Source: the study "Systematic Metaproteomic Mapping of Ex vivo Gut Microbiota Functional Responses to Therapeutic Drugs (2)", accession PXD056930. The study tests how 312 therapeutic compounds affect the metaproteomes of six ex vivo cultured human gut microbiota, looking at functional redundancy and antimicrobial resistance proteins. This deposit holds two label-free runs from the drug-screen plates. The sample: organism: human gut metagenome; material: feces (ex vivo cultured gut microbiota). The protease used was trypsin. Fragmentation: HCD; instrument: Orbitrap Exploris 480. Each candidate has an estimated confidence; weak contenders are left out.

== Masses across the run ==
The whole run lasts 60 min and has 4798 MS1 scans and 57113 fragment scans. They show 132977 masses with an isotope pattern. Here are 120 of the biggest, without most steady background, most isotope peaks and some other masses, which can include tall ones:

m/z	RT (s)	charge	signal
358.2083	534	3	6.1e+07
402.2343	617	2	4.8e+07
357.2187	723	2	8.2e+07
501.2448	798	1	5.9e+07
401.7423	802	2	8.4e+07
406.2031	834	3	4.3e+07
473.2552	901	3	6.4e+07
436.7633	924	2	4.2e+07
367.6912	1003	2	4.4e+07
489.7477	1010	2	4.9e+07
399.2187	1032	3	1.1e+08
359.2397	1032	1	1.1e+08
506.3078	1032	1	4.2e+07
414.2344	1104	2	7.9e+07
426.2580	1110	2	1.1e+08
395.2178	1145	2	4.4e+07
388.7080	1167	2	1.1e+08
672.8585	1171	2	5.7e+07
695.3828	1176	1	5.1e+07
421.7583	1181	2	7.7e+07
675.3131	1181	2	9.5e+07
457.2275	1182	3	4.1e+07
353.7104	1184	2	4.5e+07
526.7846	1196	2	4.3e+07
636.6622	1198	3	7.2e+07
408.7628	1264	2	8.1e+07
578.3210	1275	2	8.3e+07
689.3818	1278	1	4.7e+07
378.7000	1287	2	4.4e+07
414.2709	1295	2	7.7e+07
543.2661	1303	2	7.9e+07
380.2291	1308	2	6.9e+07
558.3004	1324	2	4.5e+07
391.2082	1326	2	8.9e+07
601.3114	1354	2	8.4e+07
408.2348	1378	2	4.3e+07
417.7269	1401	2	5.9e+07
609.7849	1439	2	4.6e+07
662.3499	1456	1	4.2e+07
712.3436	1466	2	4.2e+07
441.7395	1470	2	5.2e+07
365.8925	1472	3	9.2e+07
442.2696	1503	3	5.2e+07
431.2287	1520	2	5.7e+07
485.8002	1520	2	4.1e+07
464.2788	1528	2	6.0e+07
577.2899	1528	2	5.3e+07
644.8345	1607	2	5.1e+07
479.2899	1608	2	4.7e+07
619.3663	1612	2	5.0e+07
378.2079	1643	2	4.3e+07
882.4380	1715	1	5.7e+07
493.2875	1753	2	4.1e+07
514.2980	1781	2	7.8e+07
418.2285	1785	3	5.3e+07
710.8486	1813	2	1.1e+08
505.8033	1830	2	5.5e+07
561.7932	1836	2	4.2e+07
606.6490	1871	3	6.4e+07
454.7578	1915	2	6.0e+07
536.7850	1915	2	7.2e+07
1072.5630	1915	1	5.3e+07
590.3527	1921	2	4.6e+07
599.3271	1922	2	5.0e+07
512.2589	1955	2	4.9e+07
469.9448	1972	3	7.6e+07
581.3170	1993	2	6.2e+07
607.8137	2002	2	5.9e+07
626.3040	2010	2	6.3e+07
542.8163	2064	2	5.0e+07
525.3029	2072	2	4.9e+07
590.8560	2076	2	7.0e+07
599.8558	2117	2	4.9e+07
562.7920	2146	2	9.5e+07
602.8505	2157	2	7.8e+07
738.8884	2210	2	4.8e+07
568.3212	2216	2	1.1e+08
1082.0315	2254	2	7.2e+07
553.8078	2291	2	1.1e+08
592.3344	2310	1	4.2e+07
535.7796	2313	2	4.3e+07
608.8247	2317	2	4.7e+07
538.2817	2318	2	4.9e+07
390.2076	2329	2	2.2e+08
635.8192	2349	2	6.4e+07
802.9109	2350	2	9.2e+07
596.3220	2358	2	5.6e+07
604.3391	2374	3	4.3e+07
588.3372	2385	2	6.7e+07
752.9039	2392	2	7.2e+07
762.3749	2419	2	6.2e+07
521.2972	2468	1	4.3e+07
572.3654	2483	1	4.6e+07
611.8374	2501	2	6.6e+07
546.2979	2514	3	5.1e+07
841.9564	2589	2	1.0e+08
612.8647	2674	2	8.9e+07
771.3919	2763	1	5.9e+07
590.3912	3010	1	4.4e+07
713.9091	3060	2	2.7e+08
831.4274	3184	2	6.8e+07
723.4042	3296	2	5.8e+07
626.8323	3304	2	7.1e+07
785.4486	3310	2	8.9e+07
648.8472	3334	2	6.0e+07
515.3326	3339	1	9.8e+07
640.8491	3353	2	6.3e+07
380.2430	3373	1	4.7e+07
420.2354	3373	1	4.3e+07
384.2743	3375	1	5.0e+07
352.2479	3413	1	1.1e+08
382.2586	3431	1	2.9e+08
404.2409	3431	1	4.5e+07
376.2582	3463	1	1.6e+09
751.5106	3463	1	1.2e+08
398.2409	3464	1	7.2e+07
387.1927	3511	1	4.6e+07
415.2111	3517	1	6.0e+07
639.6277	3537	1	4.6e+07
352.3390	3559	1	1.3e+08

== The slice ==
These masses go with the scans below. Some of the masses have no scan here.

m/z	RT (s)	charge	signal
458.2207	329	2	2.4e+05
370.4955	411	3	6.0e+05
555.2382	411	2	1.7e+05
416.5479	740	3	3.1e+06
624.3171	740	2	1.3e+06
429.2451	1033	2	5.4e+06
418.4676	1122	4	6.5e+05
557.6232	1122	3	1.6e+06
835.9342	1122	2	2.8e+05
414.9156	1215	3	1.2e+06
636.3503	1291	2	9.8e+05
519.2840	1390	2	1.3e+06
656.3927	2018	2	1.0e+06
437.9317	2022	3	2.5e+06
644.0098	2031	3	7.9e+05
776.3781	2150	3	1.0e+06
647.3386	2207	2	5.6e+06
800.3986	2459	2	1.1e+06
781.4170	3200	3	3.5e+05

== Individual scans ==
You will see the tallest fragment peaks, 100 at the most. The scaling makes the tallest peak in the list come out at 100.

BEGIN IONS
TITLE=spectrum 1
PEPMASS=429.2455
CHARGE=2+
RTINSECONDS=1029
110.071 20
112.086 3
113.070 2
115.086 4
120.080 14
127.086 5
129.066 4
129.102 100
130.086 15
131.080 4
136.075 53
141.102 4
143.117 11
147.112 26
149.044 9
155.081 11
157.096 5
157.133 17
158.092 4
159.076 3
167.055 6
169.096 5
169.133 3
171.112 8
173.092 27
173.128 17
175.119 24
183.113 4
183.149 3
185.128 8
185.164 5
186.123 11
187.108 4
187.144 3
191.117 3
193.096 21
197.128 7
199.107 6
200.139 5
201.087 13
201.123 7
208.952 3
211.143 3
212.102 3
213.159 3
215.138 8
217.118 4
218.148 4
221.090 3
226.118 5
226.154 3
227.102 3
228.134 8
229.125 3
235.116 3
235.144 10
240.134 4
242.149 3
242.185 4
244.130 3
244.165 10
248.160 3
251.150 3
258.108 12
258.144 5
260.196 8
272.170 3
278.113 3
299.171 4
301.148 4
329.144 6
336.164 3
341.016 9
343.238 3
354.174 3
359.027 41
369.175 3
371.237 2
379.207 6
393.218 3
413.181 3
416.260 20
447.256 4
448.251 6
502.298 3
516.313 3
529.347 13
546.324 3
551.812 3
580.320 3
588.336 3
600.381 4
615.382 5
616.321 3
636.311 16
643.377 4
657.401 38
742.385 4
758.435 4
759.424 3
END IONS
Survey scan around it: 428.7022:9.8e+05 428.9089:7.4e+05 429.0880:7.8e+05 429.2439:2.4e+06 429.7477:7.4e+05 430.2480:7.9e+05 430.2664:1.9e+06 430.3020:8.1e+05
Shortlist:
  AEGAIGIAR - 98%
Fragment annotation: 657.401: y(7), 173.092: a(2), 175.119: y(1), 416.260: y(4), 201.087: b(2), 529.347: y(5), 258.108: b(3), 329.144: b(4), 600.381: y(6), 301.148: a(4), 158.092: y(1)-NH3, 112.086: Imm-R-NH3

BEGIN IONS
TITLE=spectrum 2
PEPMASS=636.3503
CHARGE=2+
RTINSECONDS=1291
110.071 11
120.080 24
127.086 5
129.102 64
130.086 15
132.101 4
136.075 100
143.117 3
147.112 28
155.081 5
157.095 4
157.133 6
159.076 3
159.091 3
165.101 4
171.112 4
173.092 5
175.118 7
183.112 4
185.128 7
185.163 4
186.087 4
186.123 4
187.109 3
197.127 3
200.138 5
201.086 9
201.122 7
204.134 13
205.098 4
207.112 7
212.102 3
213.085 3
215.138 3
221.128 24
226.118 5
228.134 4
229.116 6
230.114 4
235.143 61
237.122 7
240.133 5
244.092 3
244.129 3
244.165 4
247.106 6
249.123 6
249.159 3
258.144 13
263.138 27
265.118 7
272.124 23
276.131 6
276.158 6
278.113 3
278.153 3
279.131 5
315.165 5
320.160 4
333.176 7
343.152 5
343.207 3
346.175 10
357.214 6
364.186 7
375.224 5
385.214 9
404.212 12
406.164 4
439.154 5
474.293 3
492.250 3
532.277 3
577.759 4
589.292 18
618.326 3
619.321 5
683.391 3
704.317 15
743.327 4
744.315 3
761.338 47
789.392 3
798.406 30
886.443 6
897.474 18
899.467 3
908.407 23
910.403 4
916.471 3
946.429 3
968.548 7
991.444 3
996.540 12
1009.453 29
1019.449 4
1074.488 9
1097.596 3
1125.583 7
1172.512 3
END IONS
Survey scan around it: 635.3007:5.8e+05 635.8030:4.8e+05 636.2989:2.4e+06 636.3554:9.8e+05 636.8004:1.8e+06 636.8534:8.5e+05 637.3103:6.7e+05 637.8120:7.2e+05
Shortlist:
  RIDQGIDVVEK - 99%
Fragment annotation: 129.102: y(1)-H2O, 798.406: b(7), 147.112: y(1), 897.474: b(8), 130.086: y(1)-NH3, 258.144: y(2)-H2O, 996.540: b(9), 385.214: b(3), 1125.583: b(10), 968.548: a(9), 357.214: y(3)-H2O, 276.158: y(2), 375.224: y(3), 1097.596: y(10)-H2O, 474.293: y(4), 683.391: b(6)

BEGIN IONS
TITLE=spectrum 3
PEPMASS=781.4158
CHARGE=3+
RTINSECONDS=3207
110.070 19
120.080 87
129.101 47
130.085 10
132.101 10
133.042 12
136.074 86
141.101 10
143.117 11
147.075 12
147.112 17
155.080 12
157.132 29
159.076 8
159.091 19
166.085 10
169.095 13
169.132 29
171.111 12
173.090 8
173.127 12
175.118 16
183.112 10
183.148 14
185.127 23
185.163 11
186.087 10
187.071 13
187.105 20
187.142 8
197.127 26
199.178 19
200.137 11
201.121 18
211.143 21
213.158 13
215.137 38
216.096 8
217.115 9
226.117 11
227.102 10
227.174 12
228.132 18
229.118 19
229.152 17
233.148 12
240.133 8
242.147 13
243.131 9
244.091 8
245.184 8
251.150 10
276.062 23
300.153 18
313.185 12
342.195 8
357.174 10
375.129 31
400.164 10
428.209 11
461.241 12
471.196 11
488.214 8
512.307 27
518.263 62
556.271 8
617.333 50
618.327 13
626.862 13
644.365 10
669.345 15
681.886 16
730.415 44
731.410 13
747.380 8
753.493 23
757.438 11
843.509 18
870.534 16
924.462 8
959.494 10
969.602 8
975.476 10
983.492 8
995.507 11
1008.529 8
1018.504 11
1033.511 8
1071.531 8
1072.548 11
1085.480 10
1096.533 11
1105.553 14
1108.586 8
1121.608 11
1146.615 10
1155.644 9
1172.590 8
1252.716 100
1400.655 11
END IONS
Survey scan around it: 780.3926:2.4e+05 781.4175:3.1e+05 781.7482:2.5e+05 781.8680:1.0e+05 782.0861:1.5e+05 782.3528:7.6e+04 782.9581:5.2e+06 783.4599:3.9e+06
Shortlist: unidentified

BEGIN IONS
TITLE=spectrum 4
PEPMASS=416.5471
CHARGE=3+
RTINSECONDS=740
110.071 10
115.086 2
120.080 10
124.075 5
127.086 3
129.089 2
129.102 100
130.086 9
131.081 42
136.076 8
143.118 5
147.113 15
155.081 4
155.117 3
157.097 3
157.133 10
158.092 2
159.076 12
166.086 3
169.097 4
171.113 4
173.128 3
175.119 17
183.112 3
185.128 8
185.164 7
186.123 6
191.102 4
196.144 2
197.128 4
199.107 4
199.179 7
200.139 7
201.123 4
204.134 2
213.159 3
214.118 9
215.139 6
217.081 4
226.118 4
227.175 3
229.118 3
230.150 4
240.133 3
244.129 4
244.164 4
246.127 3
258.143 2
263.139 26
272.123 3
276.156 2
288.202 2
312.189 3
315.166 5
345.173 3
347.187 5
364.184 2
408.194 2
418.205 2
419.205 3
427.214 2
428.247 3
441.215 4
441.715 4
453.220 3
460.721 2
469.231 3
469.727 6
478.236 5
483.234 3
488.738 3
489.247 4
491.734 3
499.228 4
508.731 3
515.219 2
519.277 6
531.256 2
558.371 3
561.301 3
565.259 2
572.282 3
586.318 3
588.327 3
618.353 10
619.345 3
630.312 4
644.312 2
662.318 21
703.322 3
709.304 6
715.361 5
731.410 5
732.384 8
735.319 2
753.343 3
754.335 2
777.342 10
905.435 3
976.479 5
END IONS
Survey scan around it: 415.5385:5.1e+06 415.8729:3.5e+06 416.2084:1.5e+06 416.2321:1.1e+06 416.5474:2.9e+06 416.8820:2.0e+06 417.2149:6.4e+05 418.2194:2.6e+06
Shortlist:
  SAIAKDPSMAEK - 99%
Fragment annotation: 129.102: y(1)-H2O, 131.081: a(2), 662.318: y(6), 147.113: y(1), 159.076: b(2), 777.342: y(7), 130.086: y(1)-NH3, 478.236: y(4), 315.166: internal AKD, 976.479: y(9), 347.187: y(3), 244.164: a(3), 905.435: y(8), 453.220: y(8)++, 572.282: y(11)-NH3++, 586.318: b(6), 428.247: internal IAKD, 488.738: y(9)++, 258.143: y(2)-H2O, 276.156: y(2), 644.312: y(6)-H2O, 565.259: y(5)

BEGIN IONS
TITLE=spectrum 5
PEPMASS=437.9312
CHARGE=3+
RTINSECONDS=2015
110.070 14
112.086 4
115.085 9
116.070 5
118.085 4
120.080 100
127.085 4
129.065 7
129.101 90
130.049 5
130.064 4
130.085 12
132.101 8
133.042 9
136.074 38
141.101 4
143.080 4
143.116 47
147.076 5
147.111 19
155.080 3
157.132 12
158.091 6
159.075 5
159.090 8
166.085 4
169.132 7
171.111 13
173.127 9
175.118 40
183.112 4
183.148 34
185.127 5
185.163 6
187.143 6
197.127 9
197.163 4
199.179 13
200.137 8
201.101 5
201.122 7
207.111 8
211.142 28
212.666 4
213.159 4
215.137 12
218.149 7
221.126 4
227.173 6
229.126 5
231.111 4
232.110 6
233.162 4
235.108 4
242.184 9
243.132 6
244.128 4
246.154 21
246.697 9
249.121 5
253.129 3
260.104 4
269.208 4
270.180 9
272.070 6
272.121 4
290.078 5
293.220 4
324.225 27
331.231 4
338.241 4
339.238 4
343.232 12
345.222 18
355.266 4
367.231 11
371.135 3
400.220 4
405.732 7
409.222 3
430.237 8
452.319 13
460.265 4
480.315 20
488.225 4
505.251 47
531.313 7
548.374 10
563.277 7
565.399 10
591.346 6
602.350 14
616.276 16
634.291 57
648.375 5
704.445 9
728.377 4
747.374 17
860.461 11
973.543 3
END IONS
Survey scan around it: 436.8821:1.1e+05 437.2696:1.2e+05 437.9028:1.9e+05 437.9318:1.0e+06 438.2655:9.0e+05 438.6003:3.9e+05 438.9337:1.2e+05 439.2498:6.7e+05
Shortlist:
  LKPILIEC(cam)VAR - 99%
Fragment annotation: 634.291: y(5), 505.251: y(4), 175.118: y(1), 324.225: internal PIL, 246.154: y(2), 345.222: y(3), 747.374: y(6), 616.276: y(5)-H2O, 452.319: b(4), 860.461: y(7), 565.399: b(5), 548.374: b(5)-NH3, 242.184: b(2), 133.042: Imm-C(cam), 218.149: b(4)-NH3++, 158.091: y(1)-NH3, 229.126: y(2)-NH3, 339.238: b(3), 331.231: b(6)-NH3++, 488.225: y(4)-NH3, 112.086: Imm-R-NH3, 973.543: y(8), 253.129: y(4)++

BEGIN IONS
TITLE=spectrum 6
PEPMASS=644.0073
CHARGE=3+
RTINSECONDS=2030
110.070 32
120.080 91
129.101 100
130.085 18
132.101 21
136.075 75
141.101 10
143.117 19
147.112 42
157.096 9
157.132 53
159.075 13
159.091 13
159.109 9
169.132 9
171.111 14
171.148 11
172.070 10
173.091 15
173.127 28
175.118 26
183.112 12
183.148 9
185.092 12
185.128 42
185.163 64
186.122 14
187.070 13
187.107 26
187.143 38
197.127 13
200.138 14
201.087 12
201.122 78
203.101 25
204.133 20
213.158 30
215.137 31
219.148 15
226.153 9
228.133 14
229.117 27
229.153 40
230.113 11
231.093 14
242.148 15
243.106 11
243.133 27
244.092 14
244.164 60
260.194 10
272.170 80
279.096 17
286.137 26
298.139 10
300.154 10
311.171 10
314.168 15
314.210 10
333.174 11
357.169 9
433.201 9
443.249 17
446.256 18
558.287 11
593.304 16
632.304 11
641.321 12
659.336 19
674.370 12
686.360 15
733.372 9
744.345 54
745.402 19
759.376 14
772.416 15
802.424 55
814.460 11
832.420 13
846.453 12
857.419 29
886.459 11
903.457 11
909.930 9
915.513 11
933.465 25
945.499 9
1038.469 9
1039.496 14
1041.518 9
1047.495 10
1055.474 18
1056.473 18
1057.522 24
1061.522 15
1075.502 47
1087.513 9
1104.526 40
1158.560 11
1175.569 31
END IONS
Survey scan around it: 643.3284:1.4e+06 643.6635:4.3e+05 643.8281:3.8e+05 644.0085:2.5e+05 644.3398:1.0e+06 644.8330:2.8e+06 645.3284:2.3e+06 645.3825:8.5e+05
Shortlist:
  KGGDTVTLNETDLTQIPK - 90%
Fragment annotation: 129.101: y(1)-H2O, 244.164: y(2), 147.112: y(1), 659.336: b(7), 130.085: y(1)-NH3, 772.416: b(8), 186.122: b(2), 641.321: b(7)-H2O, 230.113: b(5)++, 814.460: y(7), 886.459: b(9), 915.513: y(8), 558.287: b(6), 226.153: y(2)-H2O

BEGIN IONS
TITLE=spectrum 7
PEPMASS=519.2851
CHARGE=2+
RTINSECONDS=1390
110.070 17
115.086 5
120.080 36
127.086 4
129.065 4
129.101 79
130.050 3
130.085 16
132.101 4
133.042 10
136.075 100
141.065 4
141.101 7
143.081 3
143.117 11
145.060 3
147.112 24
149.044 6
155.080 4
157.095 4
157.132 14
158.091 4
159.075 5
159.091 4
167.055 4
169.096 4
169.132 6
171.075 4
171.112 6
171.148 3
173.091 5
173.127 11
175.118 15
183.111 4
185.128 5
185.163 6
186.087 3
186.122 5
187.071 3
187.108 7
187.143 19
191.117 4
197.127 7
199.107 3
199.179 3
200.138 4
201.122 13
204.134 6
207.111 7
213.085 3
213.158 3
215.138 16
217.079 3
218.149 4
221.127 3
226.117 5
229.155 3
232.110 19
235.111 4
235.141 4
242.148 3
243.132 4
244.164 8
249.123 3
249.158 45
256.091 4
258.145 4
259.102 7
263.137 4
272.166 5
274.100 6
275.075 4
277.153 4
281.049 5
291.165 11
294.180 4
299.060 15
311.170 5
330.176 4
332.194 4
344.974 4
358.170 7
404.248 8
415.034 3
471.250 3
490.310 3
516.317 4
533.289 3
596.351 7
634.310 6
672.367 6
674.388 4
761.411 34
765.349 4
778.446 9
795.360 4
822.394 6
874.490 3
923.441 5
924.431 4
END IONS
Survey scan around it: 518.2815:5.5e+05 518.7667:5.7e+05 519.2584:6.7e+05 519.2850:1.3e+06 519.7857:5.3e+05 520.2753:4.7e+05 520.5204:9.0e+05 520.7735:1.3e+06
Shortlist:
  YISGNVLSGK - 99%
Fragment annotation: 136.075: Imm-Y, 129.101: y(1)-H2O, 249.158: a(2), 761.411: y(8), 147.112: y(1), 130.085: y(1)-NH3, 291.165: y(3), 404.248: y(4), 358.170: internal SGNV, 187.108: y(2)-NH3, 259.102: internal SGN, 634.310: b(6), 204.134: y(2), 186.122: y(2)-H2O, 277.153: b(2), 258.145: internal ISG, 674.388: y(7), 874.490: y(9)

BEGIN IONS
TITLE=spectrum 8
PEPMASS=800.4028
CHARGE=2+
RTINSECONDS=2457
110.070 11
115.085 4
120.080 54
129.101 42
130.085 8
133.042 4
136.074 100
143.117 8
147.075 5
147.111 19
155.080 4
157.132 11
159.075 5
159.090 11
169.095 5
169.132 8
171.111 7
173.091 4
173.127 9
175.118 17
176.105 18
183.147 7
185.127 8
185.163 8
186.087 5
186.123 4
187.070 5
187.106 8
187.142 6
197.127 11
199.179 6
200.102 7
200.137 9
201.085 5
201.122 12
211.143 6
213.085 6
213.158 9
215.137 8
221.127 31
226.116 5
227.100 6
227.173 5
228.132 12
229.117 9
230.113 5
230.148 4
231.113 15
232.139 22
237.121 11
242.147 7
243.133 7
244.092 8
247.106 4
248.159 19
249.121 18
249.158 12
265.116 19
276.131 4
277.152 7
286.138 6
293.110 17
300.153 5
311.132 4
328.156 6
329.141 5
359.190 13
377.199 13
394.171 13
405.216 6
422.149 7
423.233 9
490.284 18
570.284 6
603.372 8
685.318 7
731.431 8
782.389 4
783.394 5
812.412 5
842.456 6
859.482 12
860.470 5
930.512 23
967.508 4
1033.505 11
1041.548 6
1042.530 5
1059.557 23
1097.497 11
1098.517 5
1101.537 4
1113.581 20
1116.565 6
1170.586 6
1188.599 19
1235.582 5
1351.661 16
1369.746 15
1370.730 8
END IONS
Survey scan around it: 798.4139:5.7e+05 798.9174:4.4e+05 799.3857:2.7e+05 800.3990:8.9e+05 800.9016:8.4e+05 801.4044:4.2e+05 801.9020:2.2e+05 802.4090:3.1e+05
Shortlist:
  FTYEEAQQIIETK - 99%
Fragment annotation: 136.074: Imm-Y, 120.080: Imm-F, 129.101: y(1)-H2O, 221.127: a(2), 1059.557: y(9), 930.512: y(8), 248.159: y(2), 147.111: y(1), 265.116: internal TY, 1188.599: y(10), 490.284: y(4), 249.121: b(2), 293.110: internal YE, 1351.661: y(11), 231.113: b(2)-H2O, 394.171: b(3)-H2O, 377.199: y(3), 359.190: y(3)-H2O, 859.482: y(7), 237.121: internal TY-CO, 731.431: y(6), 215.137: internal IE-CO, 603.372: y(5), 130.085: y(1)-NH3, 242.147: internal QI, 422.149: internal YEE, 200.102: internal AQ, 243.133: internal IE, 842.456: y(7)-NH3, 199.179: internal II-CO, 328.156: internal AQQ, 1170.586: y(10)-H2O, 1041.548: y(9)-H2O, 1042.530: y(9)-NH3, 227.173: internal II, 329.141: internal EAQ, 201.085: internal EA, 247.106: internal TY-H2O, 173.091: internal EA-CO, 230.148: y(2)-H2O, 311.132: internal EAQ-H2O

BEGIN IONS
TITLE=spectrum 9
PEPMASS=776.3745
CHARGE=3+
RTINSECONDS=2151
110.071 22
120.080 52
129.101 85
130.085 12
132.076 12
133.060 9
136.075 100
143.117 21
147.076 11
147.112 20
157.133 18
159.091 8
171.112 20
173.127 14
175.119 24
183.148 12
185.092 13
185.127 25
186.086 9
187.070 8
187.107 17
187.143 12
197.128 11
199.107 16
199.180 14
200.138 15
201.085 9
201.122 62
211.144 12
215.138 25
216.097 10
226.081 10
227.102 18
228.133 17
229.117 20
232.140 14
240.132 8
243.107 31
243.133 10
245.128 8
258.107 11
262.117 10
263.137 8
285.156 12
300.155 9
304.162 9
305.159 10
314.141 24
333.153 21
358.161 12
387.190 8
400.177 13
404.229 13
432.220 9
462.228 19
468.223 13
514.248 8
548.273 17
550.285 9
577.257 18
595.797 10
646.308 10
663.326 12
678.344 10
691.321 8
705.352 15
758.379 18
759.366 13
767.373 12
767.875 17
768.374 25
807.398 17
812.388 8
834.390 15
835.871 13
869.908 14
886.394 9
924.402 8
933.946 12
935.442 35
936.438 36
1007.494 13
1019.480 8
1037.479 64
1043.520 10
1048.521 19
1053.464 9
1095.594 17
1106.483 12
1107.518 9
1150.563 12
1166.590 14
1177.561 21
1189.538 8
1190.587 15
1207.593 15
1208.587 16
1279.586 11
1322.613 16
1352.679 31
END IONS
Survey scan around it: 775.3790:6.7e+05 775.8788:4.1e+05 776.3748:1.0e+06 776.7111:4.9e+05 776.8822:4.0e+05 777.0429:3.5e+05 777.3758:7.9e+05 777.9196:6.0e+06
Shortlist:
  NQAFKN(deam)GEFIEITEKDTEGR - 98%
Fragment annotation: 1037.479: b(9), 120.080: Imm-F, 936.438: y(8) isotope, 935.442: y(8), 243.107: b(2), 175.119: y(1), 314.141: b(3), 1177.561: y(10), 462.228: y(4), 1048.521: y(9), 577.257: y(5), 705.352: y(6), 834.390: y(7), 232.140: y(2), 869.908: y(15)++, 468.223: y(8)++, 1007.494: y(17)++, 933.946: y(16)++, 1150.563: b(10), 1279.586: b(11), 226.081: b(2)-NH3, 812.388: y(14)++

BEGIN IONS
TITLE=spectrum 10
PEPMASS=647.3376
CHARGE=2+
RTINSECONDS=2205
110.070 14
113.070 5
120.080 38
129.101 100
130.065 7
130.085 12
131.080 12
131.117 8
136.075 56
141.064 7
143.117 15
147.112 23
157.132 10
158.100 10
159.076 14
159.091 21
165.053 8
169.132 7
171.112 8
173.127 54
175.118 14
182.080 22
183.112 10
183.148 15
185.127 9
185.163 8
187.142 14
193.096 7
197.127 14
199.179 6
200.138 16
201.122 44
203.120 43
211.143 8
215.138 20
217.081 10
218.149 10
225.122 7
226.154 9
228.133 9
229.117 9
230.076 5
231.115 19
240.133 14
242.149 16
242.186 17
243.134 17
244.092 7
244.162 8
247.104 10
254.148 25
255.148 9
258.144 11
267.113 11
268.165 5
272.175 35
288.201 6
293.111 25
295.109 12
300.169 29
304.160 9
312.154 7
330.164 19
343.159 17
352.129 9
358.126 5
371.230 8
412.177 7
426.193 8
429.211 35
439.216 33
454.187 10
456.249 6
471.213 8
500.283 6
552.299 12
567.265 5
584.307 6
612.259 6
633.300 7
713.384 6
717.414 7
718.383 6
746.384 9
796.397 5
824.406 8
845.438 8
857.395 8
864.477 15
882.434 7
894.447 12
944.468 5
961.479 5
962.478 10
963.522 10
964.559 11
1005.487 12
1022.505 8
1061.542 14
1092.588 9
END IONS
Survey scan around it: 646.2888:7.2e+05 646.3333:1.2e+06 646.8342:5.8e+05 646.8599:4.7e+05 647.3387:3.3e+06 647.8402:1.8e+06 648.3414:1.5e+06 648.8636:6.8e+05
Shortlist:
  GTIQNDILKEY - 99%
Fragment annotation: 136.075: Imm-Y, 439.216: y(3), 293.111: y(2)-H2O, 254.148: b(3)-H2O, 182.080: y(1), 159.076: b(2), 552.299: y(4), 131.080: a(2), 894.447: y(7), 1005.487: y(8)-NH3, 1022.505: y(8), 244.162: a(3), 141.064: b(2)-H2O, 612.259: b(6)-NH3

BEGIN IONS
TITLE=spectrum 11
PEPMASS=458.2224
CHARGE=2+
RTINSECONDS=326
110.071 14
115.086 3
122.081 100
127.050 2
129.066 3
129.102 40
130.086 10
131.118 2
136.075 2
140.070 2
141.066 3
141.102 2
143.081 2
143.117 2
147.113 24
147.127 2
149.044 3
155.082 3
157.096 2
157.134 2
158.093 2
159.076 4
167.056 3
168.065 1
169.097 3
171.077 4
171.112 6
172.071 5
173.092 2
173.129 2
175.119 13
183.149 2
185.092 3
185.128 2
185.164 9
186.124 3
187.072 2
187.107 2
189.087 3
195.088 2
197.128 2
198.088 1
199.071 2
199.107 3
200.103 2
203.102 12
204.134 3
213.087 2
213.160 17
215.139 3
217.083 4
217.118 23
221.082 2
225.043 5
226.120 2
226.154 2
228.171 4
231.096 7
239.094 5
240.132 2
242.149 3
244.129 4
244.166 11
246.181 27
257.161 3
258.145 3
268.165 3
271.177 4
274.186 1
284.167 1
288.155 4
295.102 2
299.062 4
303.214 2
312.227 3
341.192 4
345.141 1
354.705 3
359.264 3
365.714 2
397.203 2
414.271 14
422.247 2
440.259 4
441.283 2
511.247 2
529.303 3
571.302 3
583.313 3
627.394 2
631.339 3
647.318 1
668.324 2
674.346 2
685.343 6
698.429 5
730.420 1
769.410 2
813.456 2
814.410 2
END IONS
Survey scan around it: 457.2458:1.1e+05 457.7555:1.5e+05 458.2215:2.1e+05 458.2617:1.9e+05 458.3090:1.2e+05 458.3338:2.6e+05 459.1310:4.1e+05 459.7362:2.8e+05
Shortlist:
  TENMVGHK - 90%
Fragment annotation: 129.102: y(1)-H2O, 147.113: y(1), 110.071: Imm-H, 203.102: a(2), 130.086: y(1)-NH3, 231.096: b(2), 685.343: y(6), 341.192: y(3), 440.259: y(4), 571.302: y(5), 213.087: b(2)-H2O, 668.324: y(6)-NH3, 422.247: y(4)-H2O, 345.141: b(3), 284.167: y(2)

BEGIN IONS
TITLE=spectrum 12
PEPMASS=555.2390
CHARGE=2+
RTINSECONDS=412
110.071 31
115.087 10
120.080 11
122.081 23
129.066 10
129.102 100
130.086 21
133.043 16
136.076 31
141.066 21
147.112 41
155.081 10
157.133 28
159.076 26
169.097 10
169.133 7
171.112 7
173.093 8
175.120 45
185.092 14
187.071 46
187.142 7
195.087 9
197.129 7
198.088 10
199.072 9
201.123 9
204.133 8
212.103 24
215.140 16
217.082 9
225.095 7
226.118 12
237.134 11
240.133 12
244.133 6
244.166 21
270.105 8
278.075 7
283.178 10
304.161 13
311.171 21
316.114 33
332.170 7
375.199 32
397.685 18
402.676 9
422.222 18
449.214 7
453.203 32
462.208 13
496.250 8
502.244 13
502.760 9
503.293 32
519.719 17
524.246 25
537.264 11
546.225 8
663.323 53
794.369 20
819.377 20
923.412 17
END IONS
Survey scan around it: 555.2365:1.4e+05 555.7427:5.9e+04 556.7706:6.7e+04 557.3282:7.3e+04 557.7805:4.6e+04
Shortlist:
  ADEMC(cam)KAER - 99%
Fragment annotation: 663.323: y(5), 187.071: b(2), 175.120: y(1), 316.114: b(3), 375.199: y(3), 453.203: y(7)-H2O++, 503.293: y(4), 159.076: a(2), 794.369: y(6), 397.685: y(6)++, 923.412: y(7), 519.719: y(8)++, 133.043: Imm-C(cam), 304.161: y(2), 462.208: y(7)++, 332.170: y(5)++

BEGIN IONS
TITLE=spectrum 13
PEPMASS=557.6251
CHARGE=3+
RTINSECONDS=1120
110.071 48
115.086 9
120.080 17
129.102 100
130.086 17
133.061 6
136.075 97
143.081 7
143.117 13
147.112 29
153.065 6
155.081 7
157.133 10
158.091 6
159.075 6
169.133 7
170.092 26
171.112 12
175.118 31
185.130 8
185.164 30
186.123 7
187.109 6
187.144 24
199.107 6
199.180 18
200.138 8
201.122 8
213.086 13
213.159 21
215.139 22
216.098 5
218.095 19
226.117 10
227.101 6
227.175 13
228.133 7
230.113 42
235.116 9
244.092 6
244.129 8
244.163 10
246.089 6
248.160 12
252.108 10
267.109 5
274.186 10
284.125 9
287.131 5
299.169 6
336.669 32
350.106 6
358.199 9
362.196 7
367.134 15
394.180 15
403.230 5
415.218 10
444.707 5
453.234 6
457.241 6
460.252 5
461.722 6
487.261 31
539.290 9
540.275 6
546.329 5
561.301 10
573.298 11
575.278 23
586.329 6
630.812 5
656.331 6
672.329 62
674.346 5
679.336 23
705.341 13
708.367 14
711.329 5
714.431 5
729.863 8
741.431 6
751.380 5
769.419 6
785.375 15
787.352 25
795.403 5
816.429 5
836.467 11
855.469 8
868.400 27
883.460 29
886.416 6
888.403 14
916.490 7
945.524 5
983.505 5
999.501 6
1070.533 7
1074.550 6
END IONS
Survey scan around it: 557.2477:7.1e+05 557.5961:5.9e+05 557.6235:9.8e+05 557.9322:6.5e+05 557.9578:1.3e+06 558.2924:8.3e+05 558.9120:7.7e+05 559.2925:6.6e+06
Shortlist:
  VLTPDAGTSDKVPTNR - 90%
Fragment annotation: 487.261: y(4), 175.118: y(1), 185.164: a(2), 679.336: y(13)++, 213.159: b(2), 573.298: y(11)++, 729.863: y(14)++, 916.490: y(8), 1074.550: y(10), 586.329: y(5), 158.091: y(1)-NH3, 714.431: y(6), 630.812: y(12)++

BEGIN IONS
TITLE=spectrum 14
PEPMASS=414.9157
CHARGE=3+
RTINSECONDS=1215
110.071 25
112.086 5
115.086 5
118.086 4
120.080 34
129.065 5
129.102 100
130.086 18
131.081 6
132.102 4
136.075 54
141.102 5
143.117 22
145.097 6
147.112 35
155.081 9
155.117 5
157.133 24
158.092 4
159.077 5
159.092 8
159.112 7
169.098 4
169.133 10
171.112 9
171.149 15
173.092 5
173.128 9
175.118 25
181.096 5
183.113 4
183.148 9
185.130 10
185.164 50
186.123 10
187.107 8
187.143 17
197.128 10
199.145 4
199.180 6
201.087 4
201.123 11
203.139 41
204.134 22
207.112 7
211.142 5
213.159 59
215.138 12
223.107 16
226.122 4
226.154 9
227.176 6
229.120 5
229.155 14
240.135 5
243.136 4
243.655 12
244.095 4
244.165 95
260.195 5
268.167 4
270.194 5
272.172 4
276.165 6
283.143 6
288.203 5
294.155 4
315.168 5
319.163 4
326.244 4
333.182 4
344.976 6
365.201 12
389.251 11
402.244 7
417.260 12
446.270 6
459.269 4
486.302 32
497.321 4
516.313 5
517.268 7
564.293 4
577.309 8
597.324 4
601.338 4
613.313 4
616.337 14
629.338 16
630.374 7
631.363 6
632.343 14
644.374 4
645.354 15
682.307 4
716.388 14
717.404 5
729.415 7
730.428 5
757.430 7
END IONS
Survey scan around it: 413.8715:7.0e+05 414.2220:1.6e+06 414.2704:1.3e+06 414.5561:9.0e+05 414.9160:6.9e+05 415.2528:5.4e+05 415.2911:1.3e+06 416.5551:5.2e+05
Shortlist:
  RIFPDKPITR - 90%
Fragment annotation: 120.080: Imm-F, 486.302: y(4), 175.118: y(1), 629.338: b(5), 417.260: b(3), 243.655: y(4)++, 389.251: y(3), 186.123: y(3)-H2O++, 729.415: y(6), 757.430: b(6), 276.165: y(2), 315.168: b(5)++, 270.194: b(2), 112.086: Imm-R-NH3, 158.092: y(1)-NH3

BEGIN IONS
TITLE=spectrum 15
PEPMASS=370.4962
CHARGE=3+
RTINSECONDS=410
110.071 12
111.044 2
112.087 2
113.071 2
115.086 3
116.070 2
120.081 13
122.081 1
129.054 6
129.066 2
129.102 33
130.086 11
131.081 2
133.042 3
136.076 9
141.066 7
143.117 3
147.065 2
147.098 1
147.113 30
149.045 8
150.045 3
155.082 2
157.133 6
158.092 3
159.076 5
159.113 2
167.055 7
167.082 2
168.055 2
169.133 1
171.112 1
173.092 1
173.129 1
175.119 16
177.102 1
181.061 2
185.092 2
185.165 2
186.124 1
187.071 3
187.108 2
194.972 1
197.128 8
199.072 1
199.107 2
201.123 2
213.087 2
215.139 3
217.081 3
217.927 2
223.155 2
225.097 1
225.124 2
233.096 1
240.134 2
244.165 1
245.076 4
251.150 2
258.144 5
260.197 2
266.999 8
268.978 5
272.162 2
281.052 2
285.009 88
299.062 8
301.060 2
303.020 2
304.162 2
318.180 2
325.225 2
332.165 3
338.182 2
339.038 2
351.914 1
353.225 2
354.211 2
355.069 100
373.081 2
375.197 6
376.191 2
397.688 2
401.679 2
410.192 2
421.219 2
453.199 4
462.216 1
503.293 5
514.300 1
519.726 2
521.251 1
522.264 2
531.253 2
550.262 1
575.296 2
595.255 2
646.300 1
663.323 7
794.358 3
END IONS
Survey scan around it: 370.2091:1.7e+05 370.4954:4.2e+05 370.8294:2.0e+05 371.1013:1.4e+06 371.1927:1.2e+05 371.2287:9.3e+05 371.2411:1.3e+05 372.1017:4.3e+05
Same neutral mass as scan 12, in a different charge state and at about the same time. Recurring here: that scan's y(3), y(4), y(5), y(5)++, y(6), y(6)++, y(7)++ and y(8)++.
Shortlist:
  ADEMC(cam)KAER - 90%
Fragment annotation: 175.119: y(1), 663.323: y(5), 375.197: y(3), 503.293: y(4), 159.076: a(2), 453.199: y(7)-H2O++, 133.042: Imm-C(cam), 794.358: y(6), 332.165: y(5)++, 158.092: y(1)-NH3, 187.071: b(2), 397.688: y(6)++, 304.162: y(2), 519.726: y(8)++, 112.087: Imm-R-NH3, 646.300: y(5)-NH3, 462.216: y(7)++

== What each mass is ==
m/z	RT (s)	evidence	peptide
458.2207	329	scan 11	TENMVGHK
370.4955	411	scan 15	ADEMC(cam)KAER
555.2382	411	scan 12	ADEMC(cam)KAER
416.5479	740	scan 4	SAIAKDPSMAEK
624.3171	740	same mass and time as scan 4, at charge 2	SAIAKDPSMAEK
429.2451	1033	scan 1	AEGAIGIAR
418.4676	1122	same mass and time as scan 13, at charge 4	VLTPDAGTSDKVPTNR
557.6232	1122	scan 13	VLTPDAGTSDKVPTNR
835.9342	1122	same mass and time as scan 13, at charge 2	VLTPDAGTSDKVPTNR
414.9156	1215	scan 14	RIFPDKPITR
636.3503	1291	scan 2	RIDQGIDVVEK
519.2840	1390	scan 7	YISGNVLSGK
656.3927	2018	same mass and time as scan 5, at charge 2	LKPILIEC(cam)VAR
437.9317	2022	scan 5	LKPILIEC(cam)VAR
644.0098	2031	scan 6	KGGDTVTLNETDLTQIPK
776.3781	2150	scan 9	NQAFKN(deam)GEFIEITEKDTEGR
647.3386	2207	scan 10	GTIQNDILKEY
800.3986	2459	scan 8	FTYEEAQQIIETK
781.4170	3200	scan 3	not assigned